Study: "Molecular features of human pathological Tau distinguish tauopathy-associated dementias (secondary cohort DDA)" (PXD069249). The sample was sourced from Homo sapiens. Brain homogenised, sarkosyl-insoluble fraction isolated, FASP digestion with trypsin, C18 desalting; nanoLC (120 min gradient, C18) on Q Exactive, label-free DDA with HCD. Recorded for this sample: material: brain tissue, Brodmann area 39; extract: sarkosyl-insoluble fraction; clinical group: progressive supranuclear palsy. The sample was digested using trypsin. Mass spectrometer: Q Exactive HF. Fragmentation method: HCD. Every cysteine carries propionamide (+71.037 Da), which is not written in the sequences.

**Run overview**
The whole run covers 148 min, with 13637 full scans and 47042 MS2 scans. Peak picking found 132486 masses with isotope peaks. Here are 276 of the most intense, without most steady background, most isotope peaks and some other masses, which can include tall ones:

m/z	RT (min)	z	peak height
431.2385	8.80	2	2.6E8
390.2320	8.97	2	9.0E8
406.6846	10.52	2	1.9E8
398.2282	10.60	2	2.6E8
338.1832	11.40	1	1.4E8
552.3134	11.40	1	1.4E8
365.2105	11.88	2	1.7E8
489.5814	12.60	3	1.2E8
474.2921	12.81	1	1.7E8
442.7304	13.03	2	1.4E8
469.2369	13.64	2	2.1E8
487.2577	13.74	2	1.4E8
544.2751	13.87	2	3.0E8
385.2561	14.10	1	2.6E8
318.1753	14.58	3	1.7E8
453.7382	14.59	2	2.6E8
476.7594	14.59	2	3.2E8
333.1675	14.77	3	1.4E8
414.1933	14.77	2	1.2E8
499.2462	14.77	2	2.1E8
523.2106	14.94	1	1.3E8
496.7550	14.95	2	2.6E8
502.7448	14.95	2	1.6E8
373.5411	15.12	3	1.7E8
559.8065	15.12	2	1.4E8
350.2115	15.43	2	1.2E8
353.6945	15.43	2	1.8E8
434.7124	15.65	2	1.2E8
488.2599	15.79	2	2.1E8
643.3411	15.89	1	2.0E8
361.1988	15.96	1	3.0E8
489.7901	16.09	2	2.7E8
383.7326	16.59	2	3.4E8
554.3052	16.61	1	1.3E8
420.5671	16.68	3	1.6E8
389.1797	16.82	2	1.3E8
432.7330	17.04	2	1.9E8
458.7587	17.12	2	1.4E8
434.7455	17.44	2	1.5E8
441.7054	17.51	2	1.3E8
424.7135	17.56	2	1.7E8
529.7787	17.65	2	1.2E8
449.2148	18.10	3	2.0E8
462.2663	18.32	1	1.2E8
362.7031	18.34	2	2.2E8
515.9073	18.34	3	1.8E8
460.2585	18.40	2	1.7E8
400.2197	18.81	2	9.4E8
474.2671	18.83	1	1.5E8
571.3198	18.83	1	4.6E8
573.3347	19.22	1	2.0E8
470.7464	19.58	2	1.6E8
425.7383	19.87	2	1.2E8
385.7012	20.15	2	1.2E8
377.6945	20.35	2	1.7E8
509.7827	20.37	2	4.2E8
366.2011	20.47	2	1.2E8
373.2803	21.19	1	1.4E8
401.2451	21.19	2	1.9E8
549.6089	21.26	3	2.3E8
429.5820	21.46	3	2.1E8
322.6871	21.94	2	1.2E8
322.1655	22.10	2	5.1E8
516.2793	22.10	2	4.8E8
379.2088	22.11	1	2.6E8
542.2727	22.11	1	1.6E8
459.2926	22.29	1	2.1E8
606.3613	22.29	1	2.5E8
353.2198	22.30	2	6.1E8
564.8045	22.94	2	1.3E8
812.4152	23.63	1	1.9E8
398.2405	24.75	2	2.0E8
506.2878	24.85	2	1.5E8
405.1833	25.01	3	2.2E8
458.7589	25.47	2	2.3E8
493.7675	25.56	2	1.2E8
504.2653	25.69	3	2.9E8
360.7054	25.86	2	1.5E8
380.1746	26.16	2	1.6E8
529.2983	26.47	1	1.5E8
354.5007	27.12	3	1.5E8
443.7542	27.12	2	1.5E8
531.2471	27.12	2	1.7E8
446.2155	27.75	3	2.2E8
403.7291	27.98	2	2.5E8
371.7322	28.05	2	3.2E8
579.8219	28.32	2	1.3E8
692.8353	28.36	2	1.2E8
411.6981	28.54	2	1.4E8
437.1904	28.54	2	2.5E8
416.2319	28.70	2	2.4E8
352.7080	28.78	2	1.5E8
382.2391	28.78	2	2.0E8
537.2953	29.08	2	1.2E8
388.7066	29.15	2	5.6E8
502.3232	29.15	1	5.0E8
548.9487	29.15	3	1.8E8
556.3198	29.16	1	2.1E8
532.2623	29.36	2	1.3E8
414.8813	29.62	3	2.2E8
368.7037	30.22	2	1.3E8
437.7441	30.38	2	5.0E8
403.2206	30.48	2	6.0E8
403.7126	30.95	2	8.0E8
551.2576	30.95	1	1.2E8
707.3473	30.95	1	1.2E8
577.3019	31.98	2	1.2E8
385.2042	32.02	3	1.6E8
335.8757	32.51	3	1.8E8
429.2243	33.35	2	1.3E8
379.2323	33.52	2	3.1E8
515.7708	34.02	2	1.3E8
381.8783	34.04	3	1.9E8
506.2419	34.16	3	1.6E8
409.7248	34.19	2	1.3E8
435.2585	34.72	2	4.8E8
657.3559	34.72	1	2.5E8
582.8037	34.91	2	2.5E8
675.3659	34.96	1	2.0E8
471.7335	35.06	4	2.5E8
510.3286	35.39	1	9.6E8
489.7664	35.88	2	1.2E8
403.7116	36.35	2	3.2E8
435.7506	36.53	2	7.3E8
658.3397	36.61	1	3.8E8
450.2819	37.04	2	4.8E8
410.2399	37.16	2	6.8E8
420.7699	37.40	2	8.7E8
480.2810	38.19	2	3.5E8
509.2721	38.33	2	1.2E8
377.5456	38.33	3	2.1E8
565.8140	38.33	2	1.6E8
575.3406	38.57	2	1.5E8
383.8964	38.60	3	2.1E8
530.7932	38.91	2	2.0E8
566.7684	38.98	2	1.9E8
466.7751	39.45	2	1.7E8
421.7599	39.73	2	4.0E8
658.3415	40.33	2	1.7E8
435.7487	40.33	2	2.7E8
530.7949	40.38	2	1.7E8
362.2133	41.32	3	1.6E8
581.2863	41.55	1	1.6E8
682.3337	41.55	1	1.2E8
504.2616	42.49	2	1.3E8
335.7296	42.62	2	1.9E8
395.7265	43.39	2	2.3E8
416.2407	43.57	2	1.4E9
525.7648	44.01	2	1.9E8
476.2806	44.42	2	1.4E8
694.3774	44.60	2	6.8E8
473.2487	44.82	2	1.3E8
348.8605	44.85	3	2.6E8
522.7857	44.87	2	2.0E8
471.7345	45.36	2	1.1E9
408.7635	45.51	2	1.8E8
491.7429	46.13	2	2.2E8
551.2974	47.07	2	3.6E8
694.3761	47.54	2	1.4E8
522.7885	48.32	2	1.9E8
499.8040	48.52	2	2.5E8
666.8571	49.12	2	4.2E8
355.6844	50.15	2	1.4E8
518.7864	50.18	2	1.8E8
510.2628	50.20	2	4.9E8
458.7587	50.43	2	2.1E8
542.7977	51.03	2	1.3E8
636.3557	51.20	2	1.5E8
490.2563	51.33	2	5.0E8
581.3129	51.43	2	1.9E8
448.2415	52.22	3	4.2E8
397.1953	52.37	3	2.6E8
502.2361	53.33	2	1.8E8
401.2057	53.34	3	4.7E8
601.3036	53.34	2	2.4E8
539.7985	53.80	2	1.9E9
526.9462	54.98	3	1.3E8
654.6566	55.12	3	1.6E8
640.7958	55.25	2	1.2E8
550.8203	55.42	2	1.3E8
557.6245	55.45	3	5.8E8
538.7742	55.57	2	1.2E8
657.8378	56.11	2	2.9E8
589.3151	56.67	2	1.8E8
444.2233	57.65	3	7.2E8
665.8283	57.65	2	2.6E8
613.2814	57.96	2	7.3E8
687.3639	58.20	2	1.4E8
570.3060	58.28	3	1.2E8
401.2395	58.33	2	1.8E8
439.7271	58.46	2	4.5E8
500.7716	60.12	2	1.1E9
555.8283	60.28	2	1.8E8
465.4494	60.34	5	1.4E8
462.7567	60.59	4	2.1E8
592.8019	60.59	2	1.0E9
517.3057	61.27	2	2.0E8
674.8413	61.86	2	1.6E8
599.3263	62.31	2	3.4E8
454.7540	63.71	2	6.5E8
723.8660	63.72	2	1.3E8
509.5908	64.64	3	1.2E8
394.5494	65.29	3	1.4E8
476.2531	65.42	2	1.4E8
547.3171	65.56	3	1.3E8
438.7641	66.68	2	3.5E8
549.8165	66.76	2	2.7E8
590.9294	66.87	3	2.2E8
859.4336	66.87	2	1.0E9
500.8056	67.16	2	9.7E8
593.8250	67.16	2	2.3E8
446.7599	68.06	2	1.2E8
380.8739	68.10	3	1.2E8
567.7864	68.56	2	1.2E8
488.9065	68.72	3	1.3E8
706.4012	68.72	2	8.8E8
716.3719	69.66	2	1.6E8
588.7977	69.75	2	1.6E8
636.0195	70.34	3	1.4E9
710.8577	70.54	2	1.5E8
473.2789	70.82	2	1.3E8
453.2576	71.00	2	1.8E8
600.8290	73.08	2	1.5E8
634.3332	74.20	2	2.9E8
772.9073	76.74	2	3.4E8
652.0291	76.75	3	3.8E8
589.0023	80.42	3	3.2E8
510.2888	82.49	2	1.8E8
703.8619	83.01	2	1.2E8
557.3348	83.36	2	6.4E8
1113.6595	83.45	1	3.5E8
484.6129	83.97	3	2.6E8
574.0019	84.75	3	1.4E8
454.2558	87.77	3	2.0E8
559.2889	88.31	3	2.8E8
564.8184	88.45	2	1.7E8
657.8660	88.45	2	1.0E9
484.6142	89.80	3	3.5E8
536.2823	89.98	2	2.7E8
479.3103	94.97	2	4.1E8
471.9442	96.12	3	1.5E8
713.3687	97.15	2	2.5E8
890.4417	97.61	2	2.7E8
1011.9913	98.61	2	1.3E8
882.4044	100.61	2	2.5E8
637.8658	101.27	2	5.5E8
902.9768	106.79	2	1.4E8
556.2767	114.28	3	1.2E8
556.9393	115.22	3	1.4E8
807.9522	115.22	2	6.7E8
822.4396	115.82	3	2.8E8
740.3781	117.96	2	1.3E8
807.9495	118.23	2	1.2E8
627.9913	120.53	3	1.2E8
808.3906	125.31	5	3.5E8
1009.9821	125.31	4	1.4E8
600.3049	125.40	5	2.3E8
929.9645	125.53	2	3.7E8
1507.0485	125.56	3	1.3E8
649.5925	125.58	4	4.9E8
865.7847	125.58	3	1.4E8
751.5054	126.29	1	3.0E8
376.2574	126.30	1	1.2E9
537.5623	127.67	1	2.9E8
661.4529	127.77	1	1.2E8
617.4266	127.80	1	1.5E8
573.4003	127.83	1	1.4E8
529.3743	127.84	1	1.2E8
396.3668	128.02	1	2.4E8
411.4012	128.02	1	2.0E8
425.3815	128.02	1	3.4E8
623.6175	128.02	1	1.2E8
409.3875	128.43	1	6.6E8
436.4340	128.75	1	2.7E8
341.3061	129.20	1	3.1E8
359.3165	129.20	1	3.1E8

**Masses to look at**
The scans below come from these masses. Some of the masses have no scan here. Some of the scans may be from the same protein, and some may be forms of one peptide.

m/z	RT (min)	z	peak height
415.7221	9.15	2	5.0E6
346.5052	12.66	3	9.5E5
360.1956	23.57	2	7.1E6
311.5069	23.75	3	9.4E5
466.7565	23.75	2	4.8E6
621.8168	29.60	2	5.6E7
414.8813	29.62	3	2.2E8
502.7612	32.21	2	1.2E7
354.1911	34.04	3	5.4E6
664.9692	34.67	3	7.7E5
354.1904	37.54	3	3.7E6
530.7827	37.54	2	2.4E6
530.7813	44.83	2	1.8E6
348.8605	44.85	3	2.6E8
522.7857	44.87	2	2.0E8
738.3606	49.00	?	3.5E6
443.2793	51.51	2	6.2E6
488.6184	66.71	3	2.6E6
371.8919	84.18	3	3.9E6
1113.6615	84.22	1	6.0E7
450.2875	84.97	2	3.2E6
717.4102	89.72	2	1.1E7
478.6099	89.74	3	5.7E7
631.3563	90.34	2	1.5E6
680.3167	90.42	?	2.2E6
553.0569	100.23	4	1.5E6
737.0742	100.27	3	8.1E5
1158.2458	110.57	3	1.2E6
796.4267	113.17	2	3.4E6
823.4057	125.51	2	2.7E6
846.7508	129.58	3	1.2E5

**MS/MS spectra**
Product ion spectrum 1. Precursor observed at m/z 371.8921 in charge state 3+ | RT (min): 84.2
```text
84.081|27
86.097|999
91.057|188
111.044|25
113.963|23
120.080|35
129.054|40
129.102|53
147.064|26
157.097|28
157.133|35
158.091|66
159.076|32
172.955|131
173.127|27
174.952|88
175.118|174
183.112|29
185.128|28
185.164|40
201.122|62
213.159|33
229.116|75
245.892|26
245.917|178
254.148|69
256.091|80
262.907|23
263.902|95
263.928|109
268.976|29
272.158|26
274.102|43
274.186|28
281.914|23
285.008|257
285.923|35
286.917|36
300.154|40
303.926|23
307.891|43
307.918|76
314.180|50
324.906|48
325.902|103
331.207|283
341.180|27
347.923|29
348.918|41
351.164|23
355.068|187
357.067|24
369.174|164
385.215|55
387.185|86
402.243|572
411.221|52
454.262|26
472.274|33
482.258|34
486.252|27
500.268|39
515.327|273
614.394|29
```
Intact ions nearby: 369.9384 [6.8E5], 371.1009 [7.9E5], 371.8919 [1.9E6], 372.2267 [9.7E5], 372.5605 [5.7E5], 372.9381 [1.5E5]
Identified fragments:
175.118,y1 +R
274.186,y2 +V
331.207,y3 +G
402.243,y4 +A
515.327,y5 +I
614.394,y6 +V
229.116,b2 +LD
300.154,b3 +A
387.185,b4 +S
500.268,b5 +L
158.091,y1-NH3
314.180,y3-NH3
385.215,y4-NH3
369.174,b4-H2O
482.258,b5-H2O
201.122,a2
272.158,a3
472.274,a5
129.102,internal GV-CO
157.097,internal GV
157.133,internal IA-CO
159.076,internal AS
185.128,internal IA
185.164,internal LV-CO
213.159,internal LV
256.091,internal DAS-H2O
274.102,internal DAS
86.097,imm L/I
Peptide candidates:
1. LDASLVIAGVR - high
Protein: Hyaluronan and proteoglycan link protein 2 (HAPLN2, Q9GZV7)

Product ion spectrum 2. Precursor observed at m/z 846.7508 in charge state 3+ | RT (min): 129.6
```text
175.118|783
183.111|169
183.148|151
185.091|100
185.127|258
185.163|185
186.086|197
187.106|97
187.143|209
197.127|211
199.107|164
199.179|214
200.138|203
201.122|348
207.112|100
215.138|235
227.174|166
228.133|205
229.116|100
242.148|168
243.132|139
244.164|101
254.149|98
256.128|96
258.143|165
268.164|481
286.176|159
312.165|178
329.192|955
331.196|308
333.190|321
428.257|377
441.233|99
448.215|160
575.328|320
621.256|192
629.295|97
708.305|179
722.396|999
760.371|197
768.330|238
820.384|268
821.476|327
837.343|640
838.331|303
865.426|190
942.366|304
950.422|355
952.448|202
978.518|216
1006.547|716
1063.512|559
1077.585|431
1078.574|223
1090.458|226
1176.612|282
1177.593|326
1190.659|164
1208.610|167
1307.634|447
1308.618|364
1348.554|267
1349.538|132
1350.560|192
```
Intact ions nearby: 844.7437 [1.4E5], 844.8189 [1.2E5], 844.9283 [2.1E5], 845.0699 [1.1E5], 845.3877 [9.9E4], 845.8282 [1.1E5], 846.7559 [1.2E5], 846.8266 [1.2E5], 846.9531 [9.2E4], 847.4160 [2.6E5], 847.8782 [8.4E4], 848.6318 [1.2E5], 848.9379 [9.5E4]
Identified fragments:
175.118,y1 +R
329.192,y3 +PG
428.257,y4 +V
575.328,y5 +F
722.396,y6 +F
821.476,y7 +V
1006.547,y9 +GQ
1077.585,y10 +A
1190.659,y11 +L
621.256,b5
768.330,b6 +F
942.366,b7 +C
1348.554,b11
312.165,y3-NH3
242.148,internal LAG
254.149,internal VPG
Peptide candidates:
1. DRYDAFCFTSALAGQVFFVPGR - high
Protein: Hyaluronan and proteoglycan link protein 2 (HAPLN2, Q9GZV7)

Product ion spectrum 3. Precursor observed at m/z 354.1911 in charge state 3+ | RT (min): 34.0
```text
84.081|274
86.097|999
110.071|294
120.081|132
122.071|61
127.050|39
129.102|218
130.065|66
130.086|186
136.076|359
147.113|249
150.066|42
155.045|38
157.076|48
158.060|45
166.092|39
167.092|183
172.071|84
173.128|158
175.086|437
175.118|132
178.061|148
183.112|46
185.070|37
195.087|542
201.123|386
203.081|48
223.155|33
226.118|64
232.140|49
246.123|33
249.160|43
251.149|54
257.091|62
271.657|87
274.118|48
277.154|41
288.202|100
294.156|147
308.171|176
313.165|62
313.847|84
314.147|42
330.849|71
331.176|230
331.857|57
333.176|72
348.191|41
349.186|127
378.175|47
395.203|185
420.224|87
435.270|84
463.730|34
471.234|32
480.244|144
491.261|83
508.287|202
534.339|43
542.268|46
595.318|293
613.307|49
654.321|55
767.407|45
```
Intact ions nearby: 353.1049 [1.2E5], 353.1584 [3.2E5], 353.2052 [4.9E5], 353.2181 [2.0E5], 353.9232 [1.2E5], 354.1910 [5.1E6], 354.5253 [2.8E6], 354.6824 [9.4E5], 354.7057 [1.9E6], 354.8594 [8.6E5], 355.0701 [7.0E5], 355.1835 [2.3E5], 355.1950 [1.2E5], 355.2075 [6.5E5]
Identified fragments:
147.113,y1 +K
349.186,y2 +W[Oxidation]
420.224,y3 +A
491.261,y4 +A
654.321,y5 +Y
767.407,y6 +L
294.156,b3 +VGH
130.086,y1-NH3
331.176,y2-H2O
129.102,a2
308.171,internal GHL
348.191,internal LYA
471.234,internal GHLY
84.081,imm K-NH3
86.097,imm L/I
110.071,imm H
136.076,imm Y
Peptide candidates:
1. VGHLYAAW[Oxidation]K - medium
Protein: Hyaluronan and proteoglycan link protein 2 (HAPLN2, Q9GZV7), if the peptide is right

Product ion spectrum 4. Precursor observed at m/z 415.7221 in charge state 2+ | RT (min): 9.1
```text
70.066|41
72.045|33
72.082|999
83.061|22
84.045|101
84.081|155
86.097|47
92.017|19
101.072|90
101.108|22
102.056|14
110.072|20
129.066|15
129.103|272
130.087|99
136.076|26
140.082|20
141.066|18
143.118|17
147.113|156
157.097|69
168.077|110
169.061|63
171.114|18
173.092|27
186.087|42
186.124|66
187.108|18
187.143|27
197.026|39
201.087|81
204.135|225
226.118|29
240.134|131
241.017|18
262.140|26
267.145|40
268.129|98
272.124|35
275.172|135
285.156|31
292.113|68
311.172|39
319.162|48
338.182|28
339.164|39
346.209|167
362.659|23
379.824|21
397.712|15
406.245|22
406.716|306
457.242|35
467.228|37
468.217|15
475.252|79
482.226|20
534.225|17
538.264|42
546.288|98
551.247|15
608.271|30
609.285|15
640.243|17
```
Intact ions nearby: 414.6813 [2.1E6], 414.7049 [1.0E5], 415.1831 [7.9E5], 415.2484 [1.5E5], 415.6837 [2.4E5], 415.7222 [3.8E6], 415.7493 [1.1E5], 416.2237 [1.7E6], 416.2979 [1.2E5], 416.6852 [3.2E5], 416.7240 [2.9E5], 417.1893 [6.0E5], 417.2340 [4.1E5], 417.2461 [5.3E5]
Identified fragments:
147.113,y1 +K
204.135,y2 +G
275.172,y3 +A
346.209,y4 +A
475.252,y5 +E
546.288,y6 +A
186.087,b2 +QG
285.156,b3 +V
129.103,y1-H2O
130.087,y1-NH3
186.124,y2-H2O
187.108,y2-NH3
457.242,y5-H2O
168.077,b2-H2O
169.061,b2-NH3
267.145,b3-H2O
268.129,b3-NH3
338.182,b4-H2O
339.164,b4-NH3
467.228,b5-H2O
538.264,b6-H2O
101.072,a1
406.716,precursor-H2O 2+
129.066,internal AG
143.118,internal VA-CO
157.097,internal GV
171.114,internal VA
173.092,internal AE-CO
201.087,internal AE
272.124,internal AEA
72.082,imm V
84.045,imm E-H2O
84.081,imm K-NH3
101.108,imm K
102.056,imm E
Peptide candidates:
1. QGVAEAAGK - high
Protein: Alpha-synuclein (SNCA, P37840)

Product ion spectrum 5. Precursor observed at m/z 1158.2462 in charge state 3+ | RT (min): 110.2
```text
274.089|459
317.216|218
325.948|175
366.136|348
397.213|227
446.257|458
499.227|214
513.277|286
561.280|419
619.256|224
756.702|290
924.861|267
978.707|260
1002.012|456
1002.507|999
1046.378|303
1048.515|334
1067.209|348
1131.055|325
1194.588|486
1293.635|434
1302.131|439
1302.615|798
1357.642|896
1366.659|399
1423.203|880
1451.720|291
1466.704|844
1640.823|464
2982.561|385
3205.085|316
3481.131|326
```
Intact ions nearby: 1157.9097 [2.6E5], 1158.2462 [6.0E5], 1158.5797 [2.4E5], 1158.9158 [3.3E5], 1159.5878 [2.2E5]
Identified fragments:
317.216,y3 +LGK
446.257,y4 +E
561.280,y5 +D
1194.588,y12
1640.823,y16
1002.012,y19 2+ +PQH
1131.055,y21 2+ +EQ[Deamidated]
1302.615,y24 2+ +EVD
1366.659,y25 2+ +Q
1423.203,y26 2+ +L
1466.704,y27 2+ +S
1293.635,y24-H2O 2+
1357.642,y25-H2O 2+
1002.507,y19 2+ iso1
Peptide candidates:
1. WSGPLSLQEVDEQ[Deamidated]PQHPLHVTYAGAAVDELGK - low
2. WSGPLSLQEVDEQPQ[Deamidated]HPLHVTYAGAAVDELGK - very low
3. WSGPLSLQ[Deamidated]EVDEQPQHPLHVTYAGAAVDELGK - very low
Positional isomers that this scan does not fully resolve.
Protein: Phosphatidylethanolamine-binding protein 1 (PEBP1, P30086)

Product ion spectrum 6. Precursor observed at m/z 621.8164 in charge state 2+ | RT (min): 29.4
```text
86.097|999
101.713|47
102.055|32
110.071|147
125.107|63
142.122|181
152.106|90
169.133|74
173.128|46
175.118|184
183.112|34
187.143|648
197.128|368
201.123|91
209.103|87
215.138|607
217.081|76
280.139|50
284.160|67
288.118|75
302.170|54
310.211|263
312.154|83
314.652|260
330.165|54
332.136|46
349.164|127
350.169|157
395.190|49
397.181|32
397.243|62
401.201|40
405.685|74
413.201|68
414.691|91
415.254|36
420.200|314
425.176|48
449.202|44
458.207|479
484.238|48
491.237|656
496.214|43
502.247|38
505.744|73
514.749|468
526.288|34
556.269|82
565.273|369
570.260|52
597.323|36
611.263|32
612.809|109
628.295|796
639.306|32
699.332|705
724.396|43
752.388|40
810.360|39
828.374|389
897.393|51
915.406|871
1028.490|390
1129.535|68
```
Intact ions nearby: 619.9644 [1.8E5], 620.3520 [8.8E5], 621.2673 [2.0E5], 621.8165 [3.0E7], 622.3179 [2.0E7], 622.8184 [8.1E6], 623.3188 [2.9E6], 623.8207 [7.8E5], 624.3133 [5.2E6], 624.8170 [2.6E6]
Identified fragments:
175.118,y1 +R
349.164,y2 +C
420.200,y3 +A
491.237,y4 +A
628.295,y5 +H
314.652,y5 2+
699.332,y6 +A
350.169,y6 2+
828.374,y7 +E
414.691,y7 2+
915.406,y8 +S
458.207,y8 2+
1028.490,y9 +L
514.749,y9 2+
1129.535,y10 +T
565.273,y10 2+
215.138,b2 +LT
415.254,b4 +LS
752.388,b7 +EAH
332.136,y2-NH3
810.360,y7-H2O
405.685,y7-H2O 2+
897.393,y8-H2O
449.202,y8-H2O 2+
505.744,y9-H2O 2+
556.269,y10-H2O 2+
197.128,b2-H2O
310.211,b3-H2O
397.243,b4-H2O
526.288,b5-H2O
597.323,b6-H2O
187.143,a2
724.396,a7
612.809,precursor-H2O 2+
173.128,internal LS-CO
183.112,internal LS-H2O
201.123,internal LS
209.103,internal AH
217.081,internal SE
280.139,internal AHA
284.160,internal TLS-H2O
288.118,internal SEA
302.170,internal TLS
312.154,internal LSE-H2O
330.165,internal LSE
401.201,internal LSEA
425.176,internal SEAH
86.097,imm L/I
102.055,imm E
110.071,imm H
Peptide candidates:
1. LTLSEAHAACR - high
Protein: Hyaluronan and proteoglycan link protein 2 (HAPLN2, Q9GZV7)

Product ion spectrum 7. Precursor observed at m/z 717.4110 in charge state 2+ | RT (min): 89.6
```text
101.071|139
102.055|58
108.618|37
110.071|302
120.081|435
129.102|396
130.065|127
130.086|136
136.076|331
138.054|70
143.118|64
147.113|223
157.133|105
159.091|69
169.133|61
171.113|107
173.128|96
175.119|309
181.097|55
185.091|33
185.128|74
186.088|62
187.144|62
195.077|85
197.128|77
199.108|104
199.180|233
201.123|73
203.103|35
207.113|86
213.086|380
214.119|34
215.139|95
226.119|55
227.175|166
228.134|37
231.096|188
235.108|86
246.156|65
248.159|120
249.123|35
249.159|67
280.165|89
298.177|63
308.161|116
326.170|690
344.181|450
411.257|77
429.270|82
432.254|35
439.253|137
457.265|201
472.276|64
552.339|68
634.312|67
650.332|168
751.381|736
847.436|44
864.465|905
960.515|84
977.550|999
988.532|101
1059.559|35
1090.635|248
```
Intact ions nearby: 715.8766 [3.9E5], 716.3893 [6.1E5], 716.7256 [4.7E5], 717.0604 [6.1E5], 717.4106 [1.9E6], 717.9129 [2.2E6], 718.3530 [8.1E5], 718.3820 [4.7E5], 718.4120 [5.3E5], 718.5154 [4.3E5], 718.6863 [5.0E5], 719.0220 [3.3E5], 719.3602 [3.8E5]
Identified fragments:
175.119,y1 +R
246.156,y2 +A
650.332,y6
751.381,y7 +T
864.465,y8 +I
977.550,y9 +L
1090.635,y10 +I
231.096,b2 +ET
344.181,b3 +L
457.265,b4 +I
847.436,y8-NH3
960.515,y9-NH3
213.086,b2-H2O
326.170,b3-H2O
439.253,b4-H2O
552.339,b5-H2O
102.055,a1
203.103,a2
429.270,a4
143.118,internal GL-CO
171.113,internal GL
187.144,internal TL-CO
197.128,internal TL-H2O
199.180,internal LI-CO
215.139,internal TL
227.175,internal LI
110.071,imm H
Peptide candidates:
1. ETLILITN[Ammonia-loss]GLHAR - medium
Protein: Hyaluronan and proteoglycan link protein 2 (HAPLN2, Q9GZV7), if the peptide is right

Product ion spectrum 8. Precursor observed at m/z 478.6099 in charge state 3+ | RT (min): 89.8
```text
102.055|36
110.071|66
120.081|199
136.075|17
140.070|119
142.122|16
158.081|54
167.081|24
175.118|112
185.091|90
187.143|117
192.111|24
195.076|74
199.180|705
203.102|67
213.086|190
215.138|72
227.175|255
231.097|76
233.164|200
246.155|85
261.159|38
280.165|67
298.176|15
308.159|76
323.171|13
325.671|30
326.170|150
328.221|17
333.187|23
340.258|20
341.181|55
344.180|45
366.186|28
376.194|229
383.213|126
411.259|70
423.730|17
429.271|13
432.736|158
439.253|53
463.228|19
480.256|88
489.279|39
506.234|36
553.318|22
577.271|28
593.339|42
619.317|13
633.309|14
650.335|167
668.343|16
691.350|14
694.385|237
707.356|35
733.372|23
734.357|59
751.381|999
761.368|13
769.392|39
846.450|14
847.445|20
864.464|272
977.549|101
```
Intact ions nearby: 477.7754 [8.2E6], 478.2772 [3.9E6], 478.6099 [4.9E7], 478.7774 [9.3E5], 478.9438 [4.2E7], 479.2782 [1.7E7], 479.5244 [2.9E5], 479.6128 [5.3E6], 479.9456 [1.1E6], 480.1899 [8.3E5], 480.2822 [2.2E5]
Identified fragments:
175.118,y1 +R
246.155,y2 +A
383.213,y3 +H
192.111,y3 2+
553.318,y5 +GL
650.335,y6 +N[Ammonia-loss]
325.671,y6 2+
751.381,y7 +T
376.194,y7 2+
864.464,y8 +I
432.736,y8 2+
977.549,y9 +L
489.279,y9 2+
231.097,b2 +ET
344.180,b3 +L
366.186,y3-NH3
633.309,y6-NH3
733.372,y7-H2O
734.357,y7-NH3
846.450,y8-H2O
847.445,y8-NH3
423.730,y8-H2O 2+
213.086,b2-H2O
326.170,b3-H2O
439.253,b4-H2O
102.055,a1
203.102,a2
187.143,internal TL-CO
199.180,internal LI-CO
215.138,internal TL
227.175,internal LI
328.221,internal TLI
340.258,internal LIL
110.071,imm H
Peptide candidates:
1. ETLILITN[Ammonia-loss]GLHAR - medium
Protein: Hyaluronan and proteoglycan link protein 2 (HAPLN2, Q9GZV7), if the peptide is right

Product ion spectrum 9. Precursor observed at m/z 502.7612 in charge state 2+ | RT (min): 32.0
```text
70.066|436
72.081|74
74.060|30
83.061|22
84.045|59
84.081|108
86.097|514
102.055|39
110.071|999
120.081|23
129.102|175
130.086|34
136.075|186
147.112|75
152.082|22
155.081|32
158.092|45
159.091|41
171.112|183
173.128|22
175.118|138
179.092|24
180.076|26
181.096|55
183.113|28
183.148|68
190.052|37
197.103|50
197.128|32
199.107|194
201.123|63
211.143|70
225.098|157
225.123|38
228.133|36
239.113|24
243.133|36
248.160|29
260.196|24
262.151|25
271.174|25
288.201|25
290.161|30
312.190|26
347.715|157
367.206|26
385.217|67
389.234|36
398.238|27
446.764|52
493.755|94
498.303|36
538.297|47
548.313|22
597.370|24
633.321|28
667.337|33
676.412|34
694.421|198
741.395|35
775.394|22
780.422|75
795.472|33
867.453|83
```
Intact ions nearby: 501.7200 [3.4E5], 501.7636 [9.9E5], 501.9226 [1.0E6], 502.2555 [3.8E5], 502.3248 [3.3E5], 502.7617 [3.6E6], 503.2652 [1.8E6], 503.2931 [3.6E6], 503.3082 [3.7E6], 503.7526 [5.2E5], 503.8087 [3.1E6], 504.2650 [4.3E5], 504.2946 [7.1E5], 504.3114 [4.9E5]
Identified fragments:
175.118,y1 +R
288.201,y2 +L
538.297,y4 +YS
667.337,y5 +E
780.422,y6 +L
867.453,y7 +S
225.098,b2 +HS
158.092,y1-NH3
271.174,y2-NH3
197.103,a2
493.755,precursor-H2O 2+
173.128,internal SL-CO
183.113,internal SL-H2O
201.123,internal SL
225.123,internal LE-H2O
243.133,internal LE
84.045,imm E-H2O
86.097,imm L/I
102.055,imm E
110.071,imm H
136.075,imm Y
Peptide candidates:
1. HSLEYSLR - high
Protein: Limbic system-associated membrane protein (LSAMP, Q13449)
Probably mixed in: IPTPVIHTK, charge 2, m/z 503.31; its peaks: y1 147.112, b2 211.143, y2 248.160, b3 312.190, y3 385.217, y4 498.303, y5 597.370, y6 694.421, y7 795.472

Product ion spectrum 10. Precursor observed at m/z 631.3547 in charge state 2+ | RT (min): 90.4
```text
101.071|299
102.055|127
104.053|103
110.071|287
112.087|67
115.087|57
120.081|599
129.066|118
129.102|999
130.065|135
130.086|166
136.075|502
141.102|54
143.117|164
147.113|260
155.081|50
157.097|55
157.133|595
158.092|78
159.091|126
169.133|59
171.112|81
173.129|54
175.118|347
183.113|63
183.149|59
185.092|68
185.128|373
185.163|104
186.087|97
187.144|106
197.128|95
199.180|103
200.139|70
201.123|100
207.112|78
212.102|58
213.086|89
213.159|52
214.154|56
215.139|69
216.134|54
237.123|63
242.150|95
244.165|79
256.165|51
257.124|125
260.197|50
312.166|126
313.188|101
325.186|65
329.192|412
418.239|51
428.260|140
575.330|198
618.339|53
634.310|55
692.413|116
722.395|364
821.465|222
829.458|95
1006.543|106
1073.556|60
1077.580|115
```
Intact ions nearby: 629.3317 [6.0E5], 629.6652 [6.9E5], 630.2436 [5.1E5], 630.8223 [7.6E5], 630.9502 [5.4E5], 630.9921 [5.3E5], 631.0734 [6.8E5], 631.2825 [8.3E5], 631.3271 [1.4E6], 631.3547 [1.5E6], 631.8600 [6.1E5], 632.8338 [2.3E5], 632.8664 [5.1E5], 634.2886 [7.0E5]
Against scan 2, the neutral mass is about 1276.54 Da lighter. Recurring here: that scan's y1, y3, y4, y5, y6, y7, y9 and y10.
Identified fragments:
175.118,y1 +R
329.192,y3 +PG
428.260,y4 +V
575.330,y5 +F
722.395,y6 +F
821.465,y7 +V
1006.543,y9 +GQ
1077.580,y10 +A
185.128,b2 +AL
256.165,b3 +A
313.188,b4 +G
158.092,y1-NH3
312.166,y3-NH3
157.133,a2
242.150,internal LAG
257.124,internal AGQ
101.071,imm Q
112.087,imm R-NH3
120.081,imm F
Peptide candidates:
1. ALAGQVFFVPGR - high
Protein: Hyaluronan and proteoglycan link protein 2 (HAPLN2, Q9GZV7)

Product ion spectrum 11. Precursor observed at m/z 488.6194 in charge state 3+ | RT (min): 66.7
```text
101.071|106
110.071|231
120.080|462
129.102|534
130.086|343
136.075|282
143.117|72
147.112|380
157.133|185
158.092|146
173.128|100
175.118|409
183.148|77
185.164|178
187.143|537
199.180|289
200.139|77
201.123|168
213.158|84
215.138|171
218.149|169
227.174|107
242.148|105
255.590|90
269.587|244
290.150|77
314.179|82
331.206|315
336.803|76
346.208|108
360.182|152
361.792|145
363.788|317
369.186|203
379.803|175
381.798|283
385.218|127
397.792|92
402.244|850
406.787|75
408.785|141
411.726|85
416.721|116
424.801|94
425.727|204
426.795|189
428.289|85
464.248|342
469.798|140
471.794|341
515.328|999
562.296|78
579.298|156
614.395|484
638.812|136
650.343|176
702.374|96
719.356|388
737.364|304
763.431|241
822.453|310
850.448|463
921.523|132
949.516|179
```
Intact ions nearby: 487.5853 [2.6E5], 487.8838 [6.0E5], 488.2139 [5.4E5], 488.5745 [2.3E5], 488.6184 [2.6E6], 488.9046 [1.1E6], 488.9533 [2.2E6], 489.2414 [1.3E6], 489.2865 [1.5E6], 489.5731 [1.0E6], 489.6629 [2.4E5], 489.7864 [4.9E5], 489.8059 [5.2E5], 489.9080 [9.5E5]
Relative to scan 1, this peptide measures about 350.18 Da heavier. Recurring here: that scan's y1, y3, y4, y5 and y6. Moved by the same mass: scan 1's b2 to 579.298 (b5 here), b4 to 737.364 (b7 here), b5 to 850.448 (b8 here).
Identified fragments:
175.118,y1 +R
331.206,y3 +GV
402.244,y4 +A
515.328,y5 +I
614.395,y6 +V
579.298,b5
290.150,b5 2+
737.364,b7 +AS
369.186,b7 2+
850.448,b8 +L
425.727,b8 2+
949.516,b9 +V
158.092,y1-NH3
314.179,y3-NH3
385.218,y4-NH3
719.356,b7-H2O
360.182,b7-H2O 2+
416.721,b8-H2O 2+
822.453,a8
921.523,a9
173.128,internal SL-CO
185.164,internal LV-CO
201.123,internal SL
213.158,internal LV
242.148,internal IAG
110.071,imm H
Peptide candidates:
1. GHRLDASLVIAGVR - high
Protein: Hyaluronan and proteoglycan link protein 2 (HAPLN2, Q9GZV7)

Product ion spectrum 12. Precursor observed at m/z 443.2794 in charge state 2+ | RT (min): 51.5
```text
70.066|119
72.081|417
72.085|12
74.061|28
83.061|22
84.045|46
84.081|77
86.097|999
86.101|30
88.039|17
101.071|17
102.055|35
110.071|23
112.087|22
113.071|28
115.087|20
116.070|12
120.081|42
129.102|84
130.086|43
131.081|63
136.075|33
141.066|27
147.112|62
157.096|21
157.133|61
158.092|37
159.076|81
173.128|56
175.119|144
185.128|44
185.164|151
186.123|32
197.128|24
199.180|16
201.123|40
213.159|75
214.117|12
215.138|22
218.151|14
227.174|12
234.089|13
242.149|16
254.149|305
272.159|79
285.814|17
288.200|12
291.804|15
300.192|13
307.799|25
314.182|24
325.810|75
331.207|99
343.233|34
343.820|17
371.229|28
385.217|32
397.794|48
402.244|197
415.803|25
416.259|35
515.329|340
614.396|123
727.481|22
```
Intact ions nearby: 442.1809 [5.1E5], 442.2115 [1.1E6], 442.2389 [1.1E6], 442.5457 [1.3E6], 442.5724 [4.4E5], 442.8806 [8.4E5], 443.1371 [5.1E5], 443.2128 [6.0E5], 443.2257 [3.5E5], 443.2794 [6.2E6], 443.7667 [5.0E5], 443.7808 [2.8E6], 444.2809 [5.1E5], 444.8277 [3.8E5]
Against scan 1, this peptide measures about 228.11 Da lighter. Shared peaks include scan 1's y1, y3, y4, y5 and y6. Moved by the same mass: that scan's b4 to 159.076 (b2 here), b5 to 272.159 (b3 here).
Identified fragments:
175.119,y1 +R
331.207,y3 +GV
402.244,y4 +A
515.329,y5 +I
614.396,y6 +V
727.481,y7 +L
159.076,b2 +AS
272.159,b3 +L
371.229,b4 +V
158.092,y1-NH3
314.182,y3-NH3
385.217,y4-NH3
141.066,b2-H2O
254.149,b3-H2O
131.081,a2
343.233,a4
129.102,internal GV-CO
157.096,internal GV
157.133,internal IA-CO
173.128,internal SL-CO
185.128,internal IA
185.164,internal LV-CO
201.123,internal SL
213.159,internal LV
242.149,internal IAG
300.192,internal SLV
72.081,imm V
86.097,imm L/I
112.087,imm R-NH3
Peptide candidates:
1. ASLVIAGVR - high
Protein: Hyaluronan and proteoglycan link protein 2 (HAPLN2, Q9GZV7)

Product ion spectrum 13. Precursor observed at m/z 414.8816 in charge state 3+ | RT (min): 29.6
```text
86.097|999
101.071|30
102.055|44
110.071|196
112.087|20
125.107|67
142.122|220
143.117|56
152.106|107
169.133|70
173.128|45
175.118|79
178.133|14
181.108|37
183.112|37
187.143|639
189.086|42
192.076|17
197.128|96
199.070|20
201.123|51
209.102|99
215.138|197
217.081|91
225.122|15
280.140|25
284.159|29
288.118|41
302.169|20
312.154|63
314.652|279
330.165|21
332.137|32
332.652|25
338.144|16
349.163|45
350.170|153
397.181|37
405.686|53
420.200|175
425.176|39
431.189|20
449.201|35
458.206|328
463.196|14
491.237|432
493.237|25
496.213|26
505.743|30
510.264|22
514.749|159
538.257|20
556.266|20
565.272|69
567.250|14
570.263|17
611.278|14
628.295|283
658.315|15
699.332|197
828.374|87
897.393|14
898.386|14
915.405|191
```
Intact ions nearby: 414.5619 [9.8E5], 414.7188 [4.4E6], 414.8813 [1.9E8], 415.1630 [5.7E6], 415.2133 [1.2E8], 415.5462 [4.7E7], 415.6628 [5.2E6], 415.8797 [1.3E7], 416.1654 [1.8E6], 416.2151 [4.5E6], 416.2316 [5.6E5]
Same neutral mass as scan 6, in a different charge state and at about the same time. Recurring here: that scan's y5 2+, y6, y6 2+, y7, y8, y8 2+, y9 2+ and y10 2+.
Identified fragments:
175.118,y1 +R
349.163,y2 +C
420.200,y3 +A
491.237,y4 +A
628.295,y5 +H
314.652,y5 2+
699.332,y6 +A
350.170,y6 2+
828.374,y7 +E
915.405,y8 +S
458.206,y8 2+
514.749,y9 2+ +L
565.272,y10 2+ +T
215.138,b2 +LT
332.137,y2-NH3
405.686,y7-H2O 2+
897.393,y8-H2O
898.386,y8-NH3
449.201,y8-H2O 2+
505.743,y9-H2O 2+
556.266,y10-H2O 2+
197.128,b2-H2O
187.143,a2
173.128,internal LS-CO
181.108,internal AH-CO
183.112,internal LS-H2O
189.086,internal SE-CO
199.070,internal SE-H2O
201.123,internal LS
209.102,internal AH
217.081,internal SE
280.140,internal AHA
284.159,internal TLS-H2O
288.118,internal SEA
302.169,internal TLS
312.154,internal LSE-H2O
330.165,internal LSE
338.144,internal EAH
425.176,internal SEAH
86.097,imm L/I
102.055,imm E
110.071,imm H
112.087,imm R-NH3
Peptide candidates:
1. LTLSEAHAACR - high
Protein: Hyaluronan and proteoglycan link protein 2 (HAPLN2, Q9GZV7)

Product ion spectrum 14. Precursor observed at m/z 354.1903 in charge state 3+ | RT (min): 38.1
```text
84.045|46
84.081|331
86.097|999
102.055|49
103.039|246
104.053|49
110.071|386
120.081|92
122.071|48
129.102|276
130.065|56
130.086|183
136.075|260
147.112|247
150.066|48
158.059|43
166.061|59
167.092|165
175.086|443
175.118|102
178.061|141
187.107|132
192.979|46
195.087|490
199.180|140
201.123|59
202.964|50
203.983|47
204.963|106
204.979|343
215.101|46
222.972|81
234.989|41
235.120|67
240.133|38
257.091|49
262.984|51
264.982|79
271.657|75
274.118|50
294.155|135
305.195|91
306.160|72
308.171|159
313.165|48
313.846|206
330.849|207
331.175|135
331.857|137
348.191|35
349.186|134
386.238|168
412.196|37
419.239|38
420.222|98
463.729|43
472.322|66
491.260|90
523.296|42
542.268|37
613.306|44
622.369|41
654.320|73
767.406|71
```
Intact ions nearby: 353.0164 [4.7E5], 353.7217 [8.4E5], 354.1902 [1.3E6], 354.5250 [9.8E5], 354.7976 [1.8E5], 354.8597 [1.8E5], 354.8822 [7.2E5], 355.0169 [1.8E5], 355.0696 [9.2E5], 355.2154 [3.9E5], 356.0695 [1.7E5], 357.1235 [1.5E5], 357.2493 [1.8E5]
Identified fragments:
147.112,y1 +K
349.186,y2 +W[Oxidation]
420.222,y3 +A
491.260,y4 +A
654.320,y5 +Y
767.406,y6 +L
294.155,b3 +VGH
130.086,y1-NH3
331.175,y2-H2O
129.102,a2
308.171,internal GHL
348.191,internal LYA
84.081,imm K-NH3
86.097,imm L/I
110.071,imm H
136.075,imm Y
Peptide candidates:
1. VGHLYAAW[Oxidation]K - fairly high
Protein: Hyaluronan and proteoglycan link protein 2 (HAPLN2, Q9GZV7)

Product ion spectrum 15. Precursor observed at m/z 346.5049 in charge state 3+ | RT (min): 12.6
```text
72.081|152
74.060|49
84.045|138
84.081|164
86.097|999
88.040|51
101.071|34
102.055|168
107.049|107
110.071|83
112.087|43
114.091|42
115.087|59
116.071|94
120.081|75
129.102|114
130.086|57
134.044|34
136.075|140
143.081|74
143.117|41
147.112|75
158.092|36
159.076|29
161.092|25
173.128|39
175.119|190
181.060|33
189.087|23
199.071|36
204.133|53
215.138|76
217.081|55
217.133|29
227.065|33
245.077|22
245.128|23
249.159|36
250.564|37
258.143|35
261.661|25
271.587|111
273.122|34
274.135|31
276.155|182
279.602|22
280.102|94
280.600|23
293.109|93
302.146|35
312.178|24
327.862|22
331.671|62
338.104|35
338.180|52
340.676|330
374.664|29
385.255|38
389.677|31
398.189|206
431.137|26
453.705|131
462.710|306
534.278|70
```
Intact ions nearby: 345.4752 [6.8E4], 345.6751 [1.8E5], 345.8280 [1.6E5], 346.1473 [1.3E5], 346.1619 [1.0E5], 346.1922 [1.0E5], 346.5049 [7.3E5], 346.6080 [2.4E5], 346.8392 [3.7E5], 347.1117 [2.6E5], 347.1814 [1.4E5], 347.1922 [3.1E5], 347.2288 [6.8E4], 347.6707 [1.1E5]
Identified fragments:
175.119,y1 +R
338.180,y2 +Y
276.155,y4 2+ +GR
340.676,y5 2+ +E
398.189,y6 2+ +D
462.710,y7 2+ +E
158.092,y1-NH3
534.278,y4-NH3
331.671,y5-H2O 2+
389.677,y6-NH3 2+
453.705,y7-H2O 2+
215.138,a2
217.081,internal ED-CO
227.065,internal ED-H2O
245.077,internal ED
431.137,internal EDEG
84.045,imm E-H2O
86.097,imm L/I
88.040,imm D
102.055,imm E
112.087,imm R-NH3
136.075,imm Y
Peptide candidates:
1. LEDEGRYR - high
Protein: Hyaluronan and proteoglycan link protein 2 (HAPLN2, Q9GZV7)

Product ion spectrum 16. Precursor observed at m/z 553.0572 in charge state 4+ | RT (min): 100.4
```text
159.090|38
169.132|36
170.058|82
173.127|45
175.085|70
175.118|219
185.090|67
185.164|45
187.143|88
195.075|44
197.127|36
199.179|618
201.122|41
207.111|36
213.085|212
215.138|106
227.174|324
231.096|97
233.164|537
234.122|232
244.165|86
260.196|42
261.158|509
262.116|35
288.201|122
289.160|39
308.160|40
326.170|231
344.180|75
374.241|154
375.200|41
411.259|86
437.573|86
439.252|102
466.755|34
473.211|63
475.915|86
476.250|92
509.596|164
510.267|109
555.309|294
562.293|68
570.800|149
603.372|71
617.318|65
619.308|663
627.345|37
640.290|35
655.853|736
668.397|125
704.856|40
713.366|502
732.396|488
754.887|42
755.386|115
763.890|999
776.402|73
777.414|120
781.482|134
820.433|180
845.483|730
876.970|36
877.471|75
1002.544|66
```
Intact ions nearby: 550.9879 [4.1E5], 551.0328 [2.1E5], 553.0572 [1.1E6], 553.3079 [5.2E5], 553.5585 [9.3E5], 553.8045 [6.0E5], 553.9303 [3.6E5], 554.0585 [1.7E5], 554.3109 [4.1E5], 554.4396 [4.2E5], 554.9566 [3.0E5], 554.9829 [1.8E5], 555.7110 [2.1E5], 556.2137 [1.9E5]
Identified fragments:
175.118,y1 +R
289.160,y3 +GG
776.402,y8
466.755,y9 2+ +R
570.800,y11 2+ +HA
627.345,y12 2+ +L
655.853,y13 2+ +G
437.573,y13 3+
713.366,y14 2+ +N[Deamidated]
475.915,y14 3+
763.890,y15 2+ +T
509.596,y15 3+
820.433,y16 2+ +I
876.970,y17 2+ +L
231.096,b2 +ET
344.180,b3 +L
562.293,y11-NH3 2+
704.856,y14-NH3 2+
754.887,y15-H2O 2+
213.085,b2-H2O
326.170,b3-H2O
439.252,b4-H2O
476.250,y14 3+ iso1
Peptide candidates:
1. ETLILITN[Deamidated]GLHARGYGPLGGR - high
Protein: Hyaluronan and proteoglycan link protein 2 (HAPLN2, Q9GZV7)

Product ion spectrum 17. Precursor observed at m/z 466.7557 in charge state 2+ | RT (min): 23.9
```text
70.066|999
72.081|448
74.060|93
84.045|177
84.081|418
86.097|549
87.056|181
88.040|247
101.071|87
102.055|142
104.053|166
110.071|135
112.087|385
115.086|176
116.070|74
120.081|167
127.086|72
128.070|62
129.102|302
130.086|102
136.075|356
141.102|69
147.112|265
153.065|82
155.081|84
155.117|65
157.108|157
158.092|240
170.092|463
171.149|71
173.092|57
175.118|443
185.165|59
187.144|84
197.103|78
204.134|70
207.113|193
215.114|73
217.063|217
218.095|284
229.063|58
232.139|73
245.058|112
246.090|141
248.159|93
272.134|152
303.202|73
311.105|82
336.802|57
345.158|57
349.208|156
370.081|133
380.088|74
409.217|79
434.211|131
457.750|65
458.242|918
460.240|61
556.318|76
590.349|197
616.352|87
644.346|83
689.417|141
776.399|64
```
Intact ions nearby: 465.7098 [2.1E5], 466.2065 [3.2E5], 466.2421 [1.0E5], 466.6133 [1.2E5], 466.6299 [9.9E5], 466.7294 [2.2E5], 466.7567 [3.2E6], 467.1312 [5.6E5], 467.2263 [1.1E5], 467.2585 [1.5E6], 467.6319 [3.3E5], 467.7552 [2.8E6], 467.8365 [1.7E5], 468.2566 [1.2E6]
Identified fragments:
175.118,y1 +R
232.139,y2 +G
556.318,y6
776.399,y8 +GY
434.211,b4
644.346,b6 +PL
157.108,y1-H2O
158.092,y1-NH3
215.114,y2-NH3
272.134,y3-NH3
197.103,b2-NH3
616.352,a6
457.750,precursor-H2O 2+
458.242,precursor-NH3 2+
70.066,imm P
86.097,imm L/I
112.087,imm R-NH3
136.075,imm Y
Peptide candidates:
1. RGYGPLGGR - high
Protein: Hyaluronan and proteoglycan link protein 2 (HAPLN2, Q9GZV7)

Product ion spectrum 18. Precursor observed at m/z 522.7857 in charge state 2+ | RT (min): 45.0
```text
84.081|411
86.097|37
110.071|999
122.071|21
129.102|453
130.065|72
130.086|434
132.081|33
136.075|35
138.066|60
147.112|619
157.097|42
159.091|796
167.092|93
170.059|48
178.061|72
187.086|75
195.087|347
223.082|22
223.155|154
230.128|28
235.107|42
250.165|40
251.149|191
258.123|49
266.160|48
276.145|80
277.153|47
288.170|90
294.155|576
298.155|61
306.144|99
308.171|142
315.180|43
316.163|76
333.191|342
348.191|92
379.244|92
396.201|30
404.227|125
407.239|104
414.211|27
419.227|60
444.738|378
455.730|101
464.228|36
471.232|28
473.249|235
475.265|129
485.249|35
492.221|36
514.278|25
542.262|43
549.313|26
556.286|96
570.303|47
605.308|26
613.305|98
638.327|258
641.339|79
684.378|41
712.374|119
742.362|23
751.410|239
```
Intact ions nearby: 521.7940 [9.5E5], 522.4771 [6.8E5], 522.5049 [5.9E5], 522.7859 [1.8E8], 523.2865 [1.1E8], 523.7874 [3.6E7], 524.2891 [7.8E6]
Against scan 14, this peptide measures about 15.99 Da lighter. The peaks in common include scan 14's b3 and y1. Moved by the same mass: that scan's y2 to 333.191, y3 to 404.227, y4 to 475.265, y5 to 638.327, y6 to 751.410.
Identified fragments:
147.112,y1 +K
333.191,y2 +W
404.227,y3 +A
475.265,y4 +A
638.327,y5 +Y
751.410,y6 +L
444.738,y7 2+ +H
473.249,y8 2+ +G
157.097,b2 +VG
294.155,b3 +H
407.239,b4 +L
570.303,b5 +Y
641.339,b6 +A
712.374,b7 +A
130.086,y1-NH3
315.180,y2-H2O
316.163,y2-NH3
276.145,b3-H2O
129.102,a2
266.160,a3
379.244,a4
684.378,a7
167.092,internal GH-CO
195.087,internal GH
223.155,internal HL-CO
230.128,internal AW-CO
235.107,internal YA
251.149,internal HL
258.123,internal AW
277.153,internal LY
306.144,internal YAA
308.171,internal GHL
348.191,internal LYA
414.211,internal HLY
419.227,internal LYAA
471.232,internal GHLY
485.249,internal HLYA
492.221,internal YAAW
84.081,imm K-NH3
86.097,imm L/I
110.071,imm H
136.075,imm Y
159.091,imm W
Peptide candidates:
1. VGHLYAAWK - high
Protein: Hyaluronan and proteoglycan link protein 2 (HAPLN2, Q9GZV7)

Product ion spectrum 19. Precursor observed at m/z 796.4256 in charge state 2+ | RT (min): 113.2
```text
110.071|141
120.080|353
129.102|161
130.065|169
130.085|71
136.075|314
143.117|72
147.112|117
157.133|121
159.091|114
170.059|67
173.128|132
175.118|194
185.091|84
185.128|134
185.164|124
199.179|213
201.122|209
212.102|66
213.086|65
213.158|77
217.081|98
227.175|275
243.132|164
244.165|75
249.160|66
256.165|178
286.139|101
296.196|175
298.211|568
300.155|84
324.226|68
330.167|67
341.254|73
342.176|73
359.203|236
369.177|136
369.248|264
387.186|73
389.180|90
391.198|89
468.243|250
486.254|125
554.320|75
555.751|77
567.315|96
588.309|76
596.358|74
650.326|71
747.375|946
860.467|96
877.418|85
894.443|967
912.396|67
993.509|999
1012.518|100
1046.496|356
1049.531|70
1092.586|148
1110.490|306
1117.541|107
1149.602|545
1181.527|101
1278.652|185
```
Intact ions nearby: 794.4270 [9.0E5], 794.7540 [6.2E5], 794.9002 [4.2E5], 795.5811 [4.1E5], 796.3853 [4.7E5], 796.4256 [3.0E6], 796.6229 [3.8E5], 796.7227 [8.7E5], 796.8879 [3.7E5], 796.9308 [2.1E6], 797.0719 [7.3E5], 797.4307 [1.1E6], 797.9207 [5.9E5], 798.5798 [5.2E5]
Identified fragments:
175.118,y1 +R
359.203,y3 +PS
650.326,y5 +YQ
747.375,y6 +P
894.443,y7 +F
993.509,y8 +V
1092.586,y9 +V
1149.602,y10 +G
1278.652,y11 +E
201.122,b2 +LS
342.176,y3-NH3
877.418,y7-NH3
296.196,b3-H2O
173.128,a2
185.091,internal PS
243.132,internal LE
256.165,internal GVV
286.139,internal EGV
300.155,internal LEG
330.167,internal SLE
387.186,internal SLEG
389.180,internal PYQ
120.080,imm F
136.075,imm Y
Peptide candidates:
1. LSLEGVVFPYQPSR - high
Protein: Hyaluronan and proteoglycan link protein 2 (HAPLN2, Q9GZV7)

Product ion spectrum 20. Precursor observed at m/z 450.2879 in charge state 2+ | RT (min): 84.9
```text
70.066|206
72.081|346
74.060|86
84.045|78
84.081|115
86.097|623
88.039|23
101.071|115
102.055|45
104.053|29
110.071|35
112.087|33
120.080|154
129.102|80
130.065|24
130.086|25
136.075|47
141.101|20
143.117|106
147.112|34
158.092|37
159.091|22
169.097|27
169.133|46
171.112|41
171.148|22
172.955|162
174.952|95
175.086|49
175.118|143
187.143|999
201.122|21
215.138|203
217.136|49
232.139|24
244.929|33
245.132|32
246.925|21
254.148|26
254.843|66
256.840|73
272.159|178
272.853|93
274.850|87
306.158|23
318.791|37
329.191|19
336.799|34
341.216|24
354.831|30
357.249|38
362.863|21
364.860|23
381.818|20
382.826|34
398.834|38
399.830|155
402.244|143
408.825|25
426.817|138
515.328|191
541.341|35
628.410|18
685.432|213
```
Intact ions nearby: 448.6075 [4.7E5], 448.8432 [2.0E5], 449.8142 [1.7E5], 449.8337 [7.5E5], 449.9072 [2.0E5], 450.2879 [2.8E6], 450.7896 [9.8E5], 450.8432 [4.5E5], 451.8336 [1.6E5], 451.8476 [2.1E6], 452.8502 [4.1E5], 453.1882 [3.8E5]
Identified fragments:
175.118,y1 +R
232.139,y2 +G
402.244,y4 +GL
515.328,y5 +L
628.410,y6 +I
685.432,y7 +G
215.138,b2 +TL
272.159,b3 +G
158.092,y1-NH3
254.148,b3-H2O
74.060,a1
187.143,a2
143.117,internal LG-CO
171.112,internal LG
341.216,internal GILG
86.097,imm L/I
112.087,imm R-NH3
Peptide candidates:
1. TLGILGLGR - fairly high
2. TLGIIGLGR - very low
I/L variants: identical fragment masses.
Protein: D-3-phosphoglycerate dehydrogenase (PHGDH, O43175) (or a close relative)

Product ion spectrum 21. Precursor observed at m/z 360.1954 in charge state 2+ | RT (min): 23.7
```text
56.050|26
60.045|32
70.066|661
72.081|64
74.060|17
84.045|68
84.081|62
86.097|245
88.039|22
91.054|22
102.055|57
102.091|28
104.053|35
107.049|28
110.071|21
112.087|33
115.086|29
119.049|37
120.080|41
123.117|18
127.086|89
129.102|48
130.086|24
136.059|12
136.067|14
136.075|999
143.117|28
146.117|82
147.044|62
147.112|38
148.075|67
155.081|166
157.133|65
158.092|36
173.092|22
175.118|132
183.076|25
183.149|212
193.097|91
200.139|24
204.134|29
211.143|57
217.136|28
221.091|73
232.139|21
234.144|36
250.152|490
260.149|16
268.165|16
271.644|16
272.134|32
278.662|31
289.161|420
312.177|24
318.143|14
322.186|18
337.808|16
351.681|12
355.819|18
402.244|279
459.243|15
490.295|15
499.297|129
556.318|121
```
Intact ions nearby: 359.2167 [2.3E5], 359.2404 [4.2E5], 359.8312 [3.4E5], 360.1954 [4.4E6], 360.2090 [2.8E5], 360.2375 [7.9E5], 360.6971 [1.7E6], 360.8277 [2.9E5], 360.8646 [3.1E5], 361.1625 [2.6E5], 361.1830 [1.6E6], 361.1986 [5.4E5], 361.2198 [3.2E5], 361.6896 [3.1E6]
Against scan 17, this peptide measures about 213.12 Da lighter. The peaks in common include scan 17's y1, y2 and y6. Shifted by that mass: scan 17's b4 to 221.091 (b2 here).
Identified fragments:
175.118,y1 +R
232.139,y2 +G
289.161,y3 +G
402.244,y4 +L
499.297,y5 +P
250.152,y5 2+
556.318,y6 +G
278.662,y6 2+
221.091,b2 +YG
318.143,b3 +P
158.092,y1-NH3
272.134,y3-NH3
193.097,a2
351.681,precursor-NH3 2+
127.086,internal GP-CO
155.081,internal GP
183.149,internal PL-CO
211.143,internal PL
268.165,internal GPL
70.066,imm P
86.097,imm L/I
112.087,imm R-NH3
136.075,imm Y
Peptide candidates:
1. YGPLGGR - high
Protein: Hyaluronan and proteoglycan link protein 2 (HAPLN2, Q9GZV7)

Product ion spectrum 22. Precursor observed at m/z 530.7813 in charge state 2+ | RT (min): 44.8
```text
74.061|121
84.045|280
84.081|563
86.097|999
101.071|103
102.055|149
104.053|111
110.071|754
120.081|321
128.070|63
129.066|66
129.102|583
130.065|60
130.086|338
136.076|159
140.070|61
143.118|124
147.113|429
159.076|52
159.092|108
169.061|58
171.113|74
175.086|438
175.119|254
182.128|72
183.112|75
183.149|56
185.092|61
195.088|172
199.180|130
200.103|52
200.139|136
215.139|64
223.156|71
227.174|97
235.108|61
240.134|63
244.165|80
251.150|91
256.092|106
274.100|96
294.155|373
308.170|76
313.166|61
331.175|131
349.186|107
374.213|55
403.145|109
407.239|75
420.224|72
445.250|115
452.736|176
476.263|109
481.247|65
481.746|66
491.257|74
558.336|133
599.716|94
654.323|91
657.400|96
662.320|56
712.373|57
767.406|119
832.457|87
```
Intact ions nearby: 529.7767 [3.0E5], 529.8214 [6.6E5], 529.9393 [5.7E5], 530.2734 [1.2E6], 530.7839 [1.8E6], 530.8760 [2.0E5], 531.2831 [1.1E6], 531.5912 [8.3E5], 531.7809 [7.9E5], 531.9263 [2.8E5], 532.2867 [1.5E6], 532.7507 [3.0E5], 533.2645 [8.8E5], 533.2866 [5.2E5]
Same neutral mass as scan 14, at another charge, but 7 min later. Recurring here: that scan's b3, y1, y2, y3, y4, y5 and y6.
Identified fragments:
147.113,y1 +K
349.186,y2 +W[Oxidation]
420.224,y3 +A
491.257,y4 +A
654.323,y5 +Y
767.406,y6 +L
452.736,y7 2+ +H
481.247,y8 2+ +G
294.155,b3 +VGH
407.239,b4 +L
712.373,b7 +YAA
130.086,y1-NH3
331.175,y2-H2O
129.102,a2
195.088,internal GH
223.156,internal HL-CO
235.108,internal YA
251.150,internal HL
308.170,internal GHL
84.081,imm K-NH3
86.097,imm L/I
110.071,imm H
136.076,imm Y
159.092,imm W
481.746,y8 2+ iso1
Peptide candidates:
1. VGHLYAAW[Oxidation]K - fairly high
Protein: Hyaluronan and proteoglycan link protein 2 (HAPLN2, Q9GZV7)

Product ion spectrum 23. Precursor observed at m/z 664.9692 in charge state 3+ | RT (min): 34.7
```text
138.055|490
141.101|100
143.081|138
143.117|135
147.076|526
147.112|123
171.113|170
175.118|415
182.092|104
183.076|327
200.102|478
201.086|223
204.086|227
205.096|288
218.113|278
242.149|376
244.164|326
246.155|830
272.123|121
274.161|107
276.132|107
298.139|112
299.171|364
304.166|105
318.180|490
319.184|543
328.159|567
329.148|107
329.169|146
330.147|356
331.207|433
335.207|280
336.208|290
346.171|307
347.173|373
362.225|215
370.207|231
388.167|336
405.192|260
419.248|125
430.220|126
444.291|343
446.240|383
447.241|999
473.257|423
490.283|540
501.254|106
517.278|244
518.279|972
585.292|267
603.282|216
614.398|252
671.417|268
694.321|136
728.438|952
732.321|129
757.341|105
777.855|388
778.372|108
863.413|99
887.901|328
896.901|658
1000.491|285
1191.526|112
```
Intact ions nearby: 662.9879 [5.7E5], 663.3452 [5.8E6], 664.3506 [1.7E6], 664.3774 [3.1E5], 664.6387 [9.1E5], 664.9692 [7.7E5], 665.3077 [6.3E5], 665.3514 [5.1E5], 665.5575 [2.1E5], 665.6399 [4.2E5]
Identified fragments: -
Peptide candidates: unknown

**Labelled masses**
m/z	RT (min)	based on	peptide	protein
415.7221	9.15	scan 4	QGVAEAAGK	SNCA
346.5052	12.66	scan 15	LEDEGRYR	HAPLN2
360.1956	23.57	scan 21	YGPLGGR	HAPLN2
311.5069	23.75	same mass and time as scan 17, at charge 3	RGYGPLGGR	HAPLN2
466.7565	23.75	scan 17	RGYGPLGGR	HAPLN2
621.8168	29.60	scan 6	LTLSEAHAACR	HAPLN2
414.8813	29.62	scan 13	LTLSEAHAACR	HAPLN2
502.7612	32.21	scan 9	HSLEYSLR	LSAMP
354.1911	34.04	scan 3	VGHLYAAW[Oxidation]K (uncertain)	HAPLN2, if the peptide is right
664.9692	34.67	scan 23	no label	-
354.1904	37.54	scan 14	VGHLYAAW[Oxidation]K	HAPLN2
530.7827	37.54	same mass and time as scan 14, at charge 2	VGHLYAAW[Oxidation]K	HAPLN2
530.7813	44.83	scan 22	VGHLYAAW[Oxidation]K	HAPLN2
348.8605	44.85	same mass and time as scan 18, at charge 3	VGHLYAAWK	HAPLN2
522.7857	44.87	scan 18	VGHLYAAWK	HAPLN2
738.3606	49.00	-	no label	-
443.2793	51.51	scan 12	ASLVIAGVR	HAPLN2
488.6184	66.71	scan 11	GHRLDASLVIAGVR	HAPLN2
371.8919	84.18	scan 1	LDASLVIAGVR	HAPLN2
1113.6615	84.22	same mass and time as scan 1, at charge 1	LDASLVIAGVR	HAPLN2
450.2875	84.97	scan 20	TLGILGLGR	PHGDH (or a close relative)
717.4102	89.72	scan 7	ETLILITN[Ammonia-loss]GLHAR (uncertain)	HAPLN2, if the peptide is right
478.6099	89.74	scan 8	ETLILITN[Ammonia-loss]GLHAR (uncertain)	HAPLN2, if the peptide is right
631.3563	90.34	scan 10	ALAGQVFFVPGR	HAPLN2
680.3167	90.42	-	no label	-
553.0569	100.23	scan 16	ETLILITN[Deamidated]GLHARGYGPLGGR	HAPLN2
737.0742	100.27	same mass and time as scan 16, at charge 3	ETLILITN[Deamidated]GLHARGYGPLGGR	HAPLN2
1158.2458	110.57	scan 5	WSGPLSLQEVDEQ[Deamidated]PQHPLHVTYAGAAVDELGK (site uncertain)	PEBP1
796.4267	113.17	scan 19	LSLEGVVFPYQPSR	HAPLN2
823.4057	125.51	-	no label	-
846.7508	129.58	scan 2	DRYDAFCFTSALAGQVFFVPGR	HAPLN2

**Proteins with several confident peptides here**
- Scans 1, 2, 6, 10, 11, 12, 13, 14, 15, 16, 17, 18, 19, 21 and 22: 12 peptides of Hyaluronan and proteoglycan link protein 2 (HAPLN2, Q9GZV7). These scans cover residues 80-100, 106-127, 143-156, 234-266 and 275-283 of its 340 residues. Scans 3, 7 and 8 may belong here too.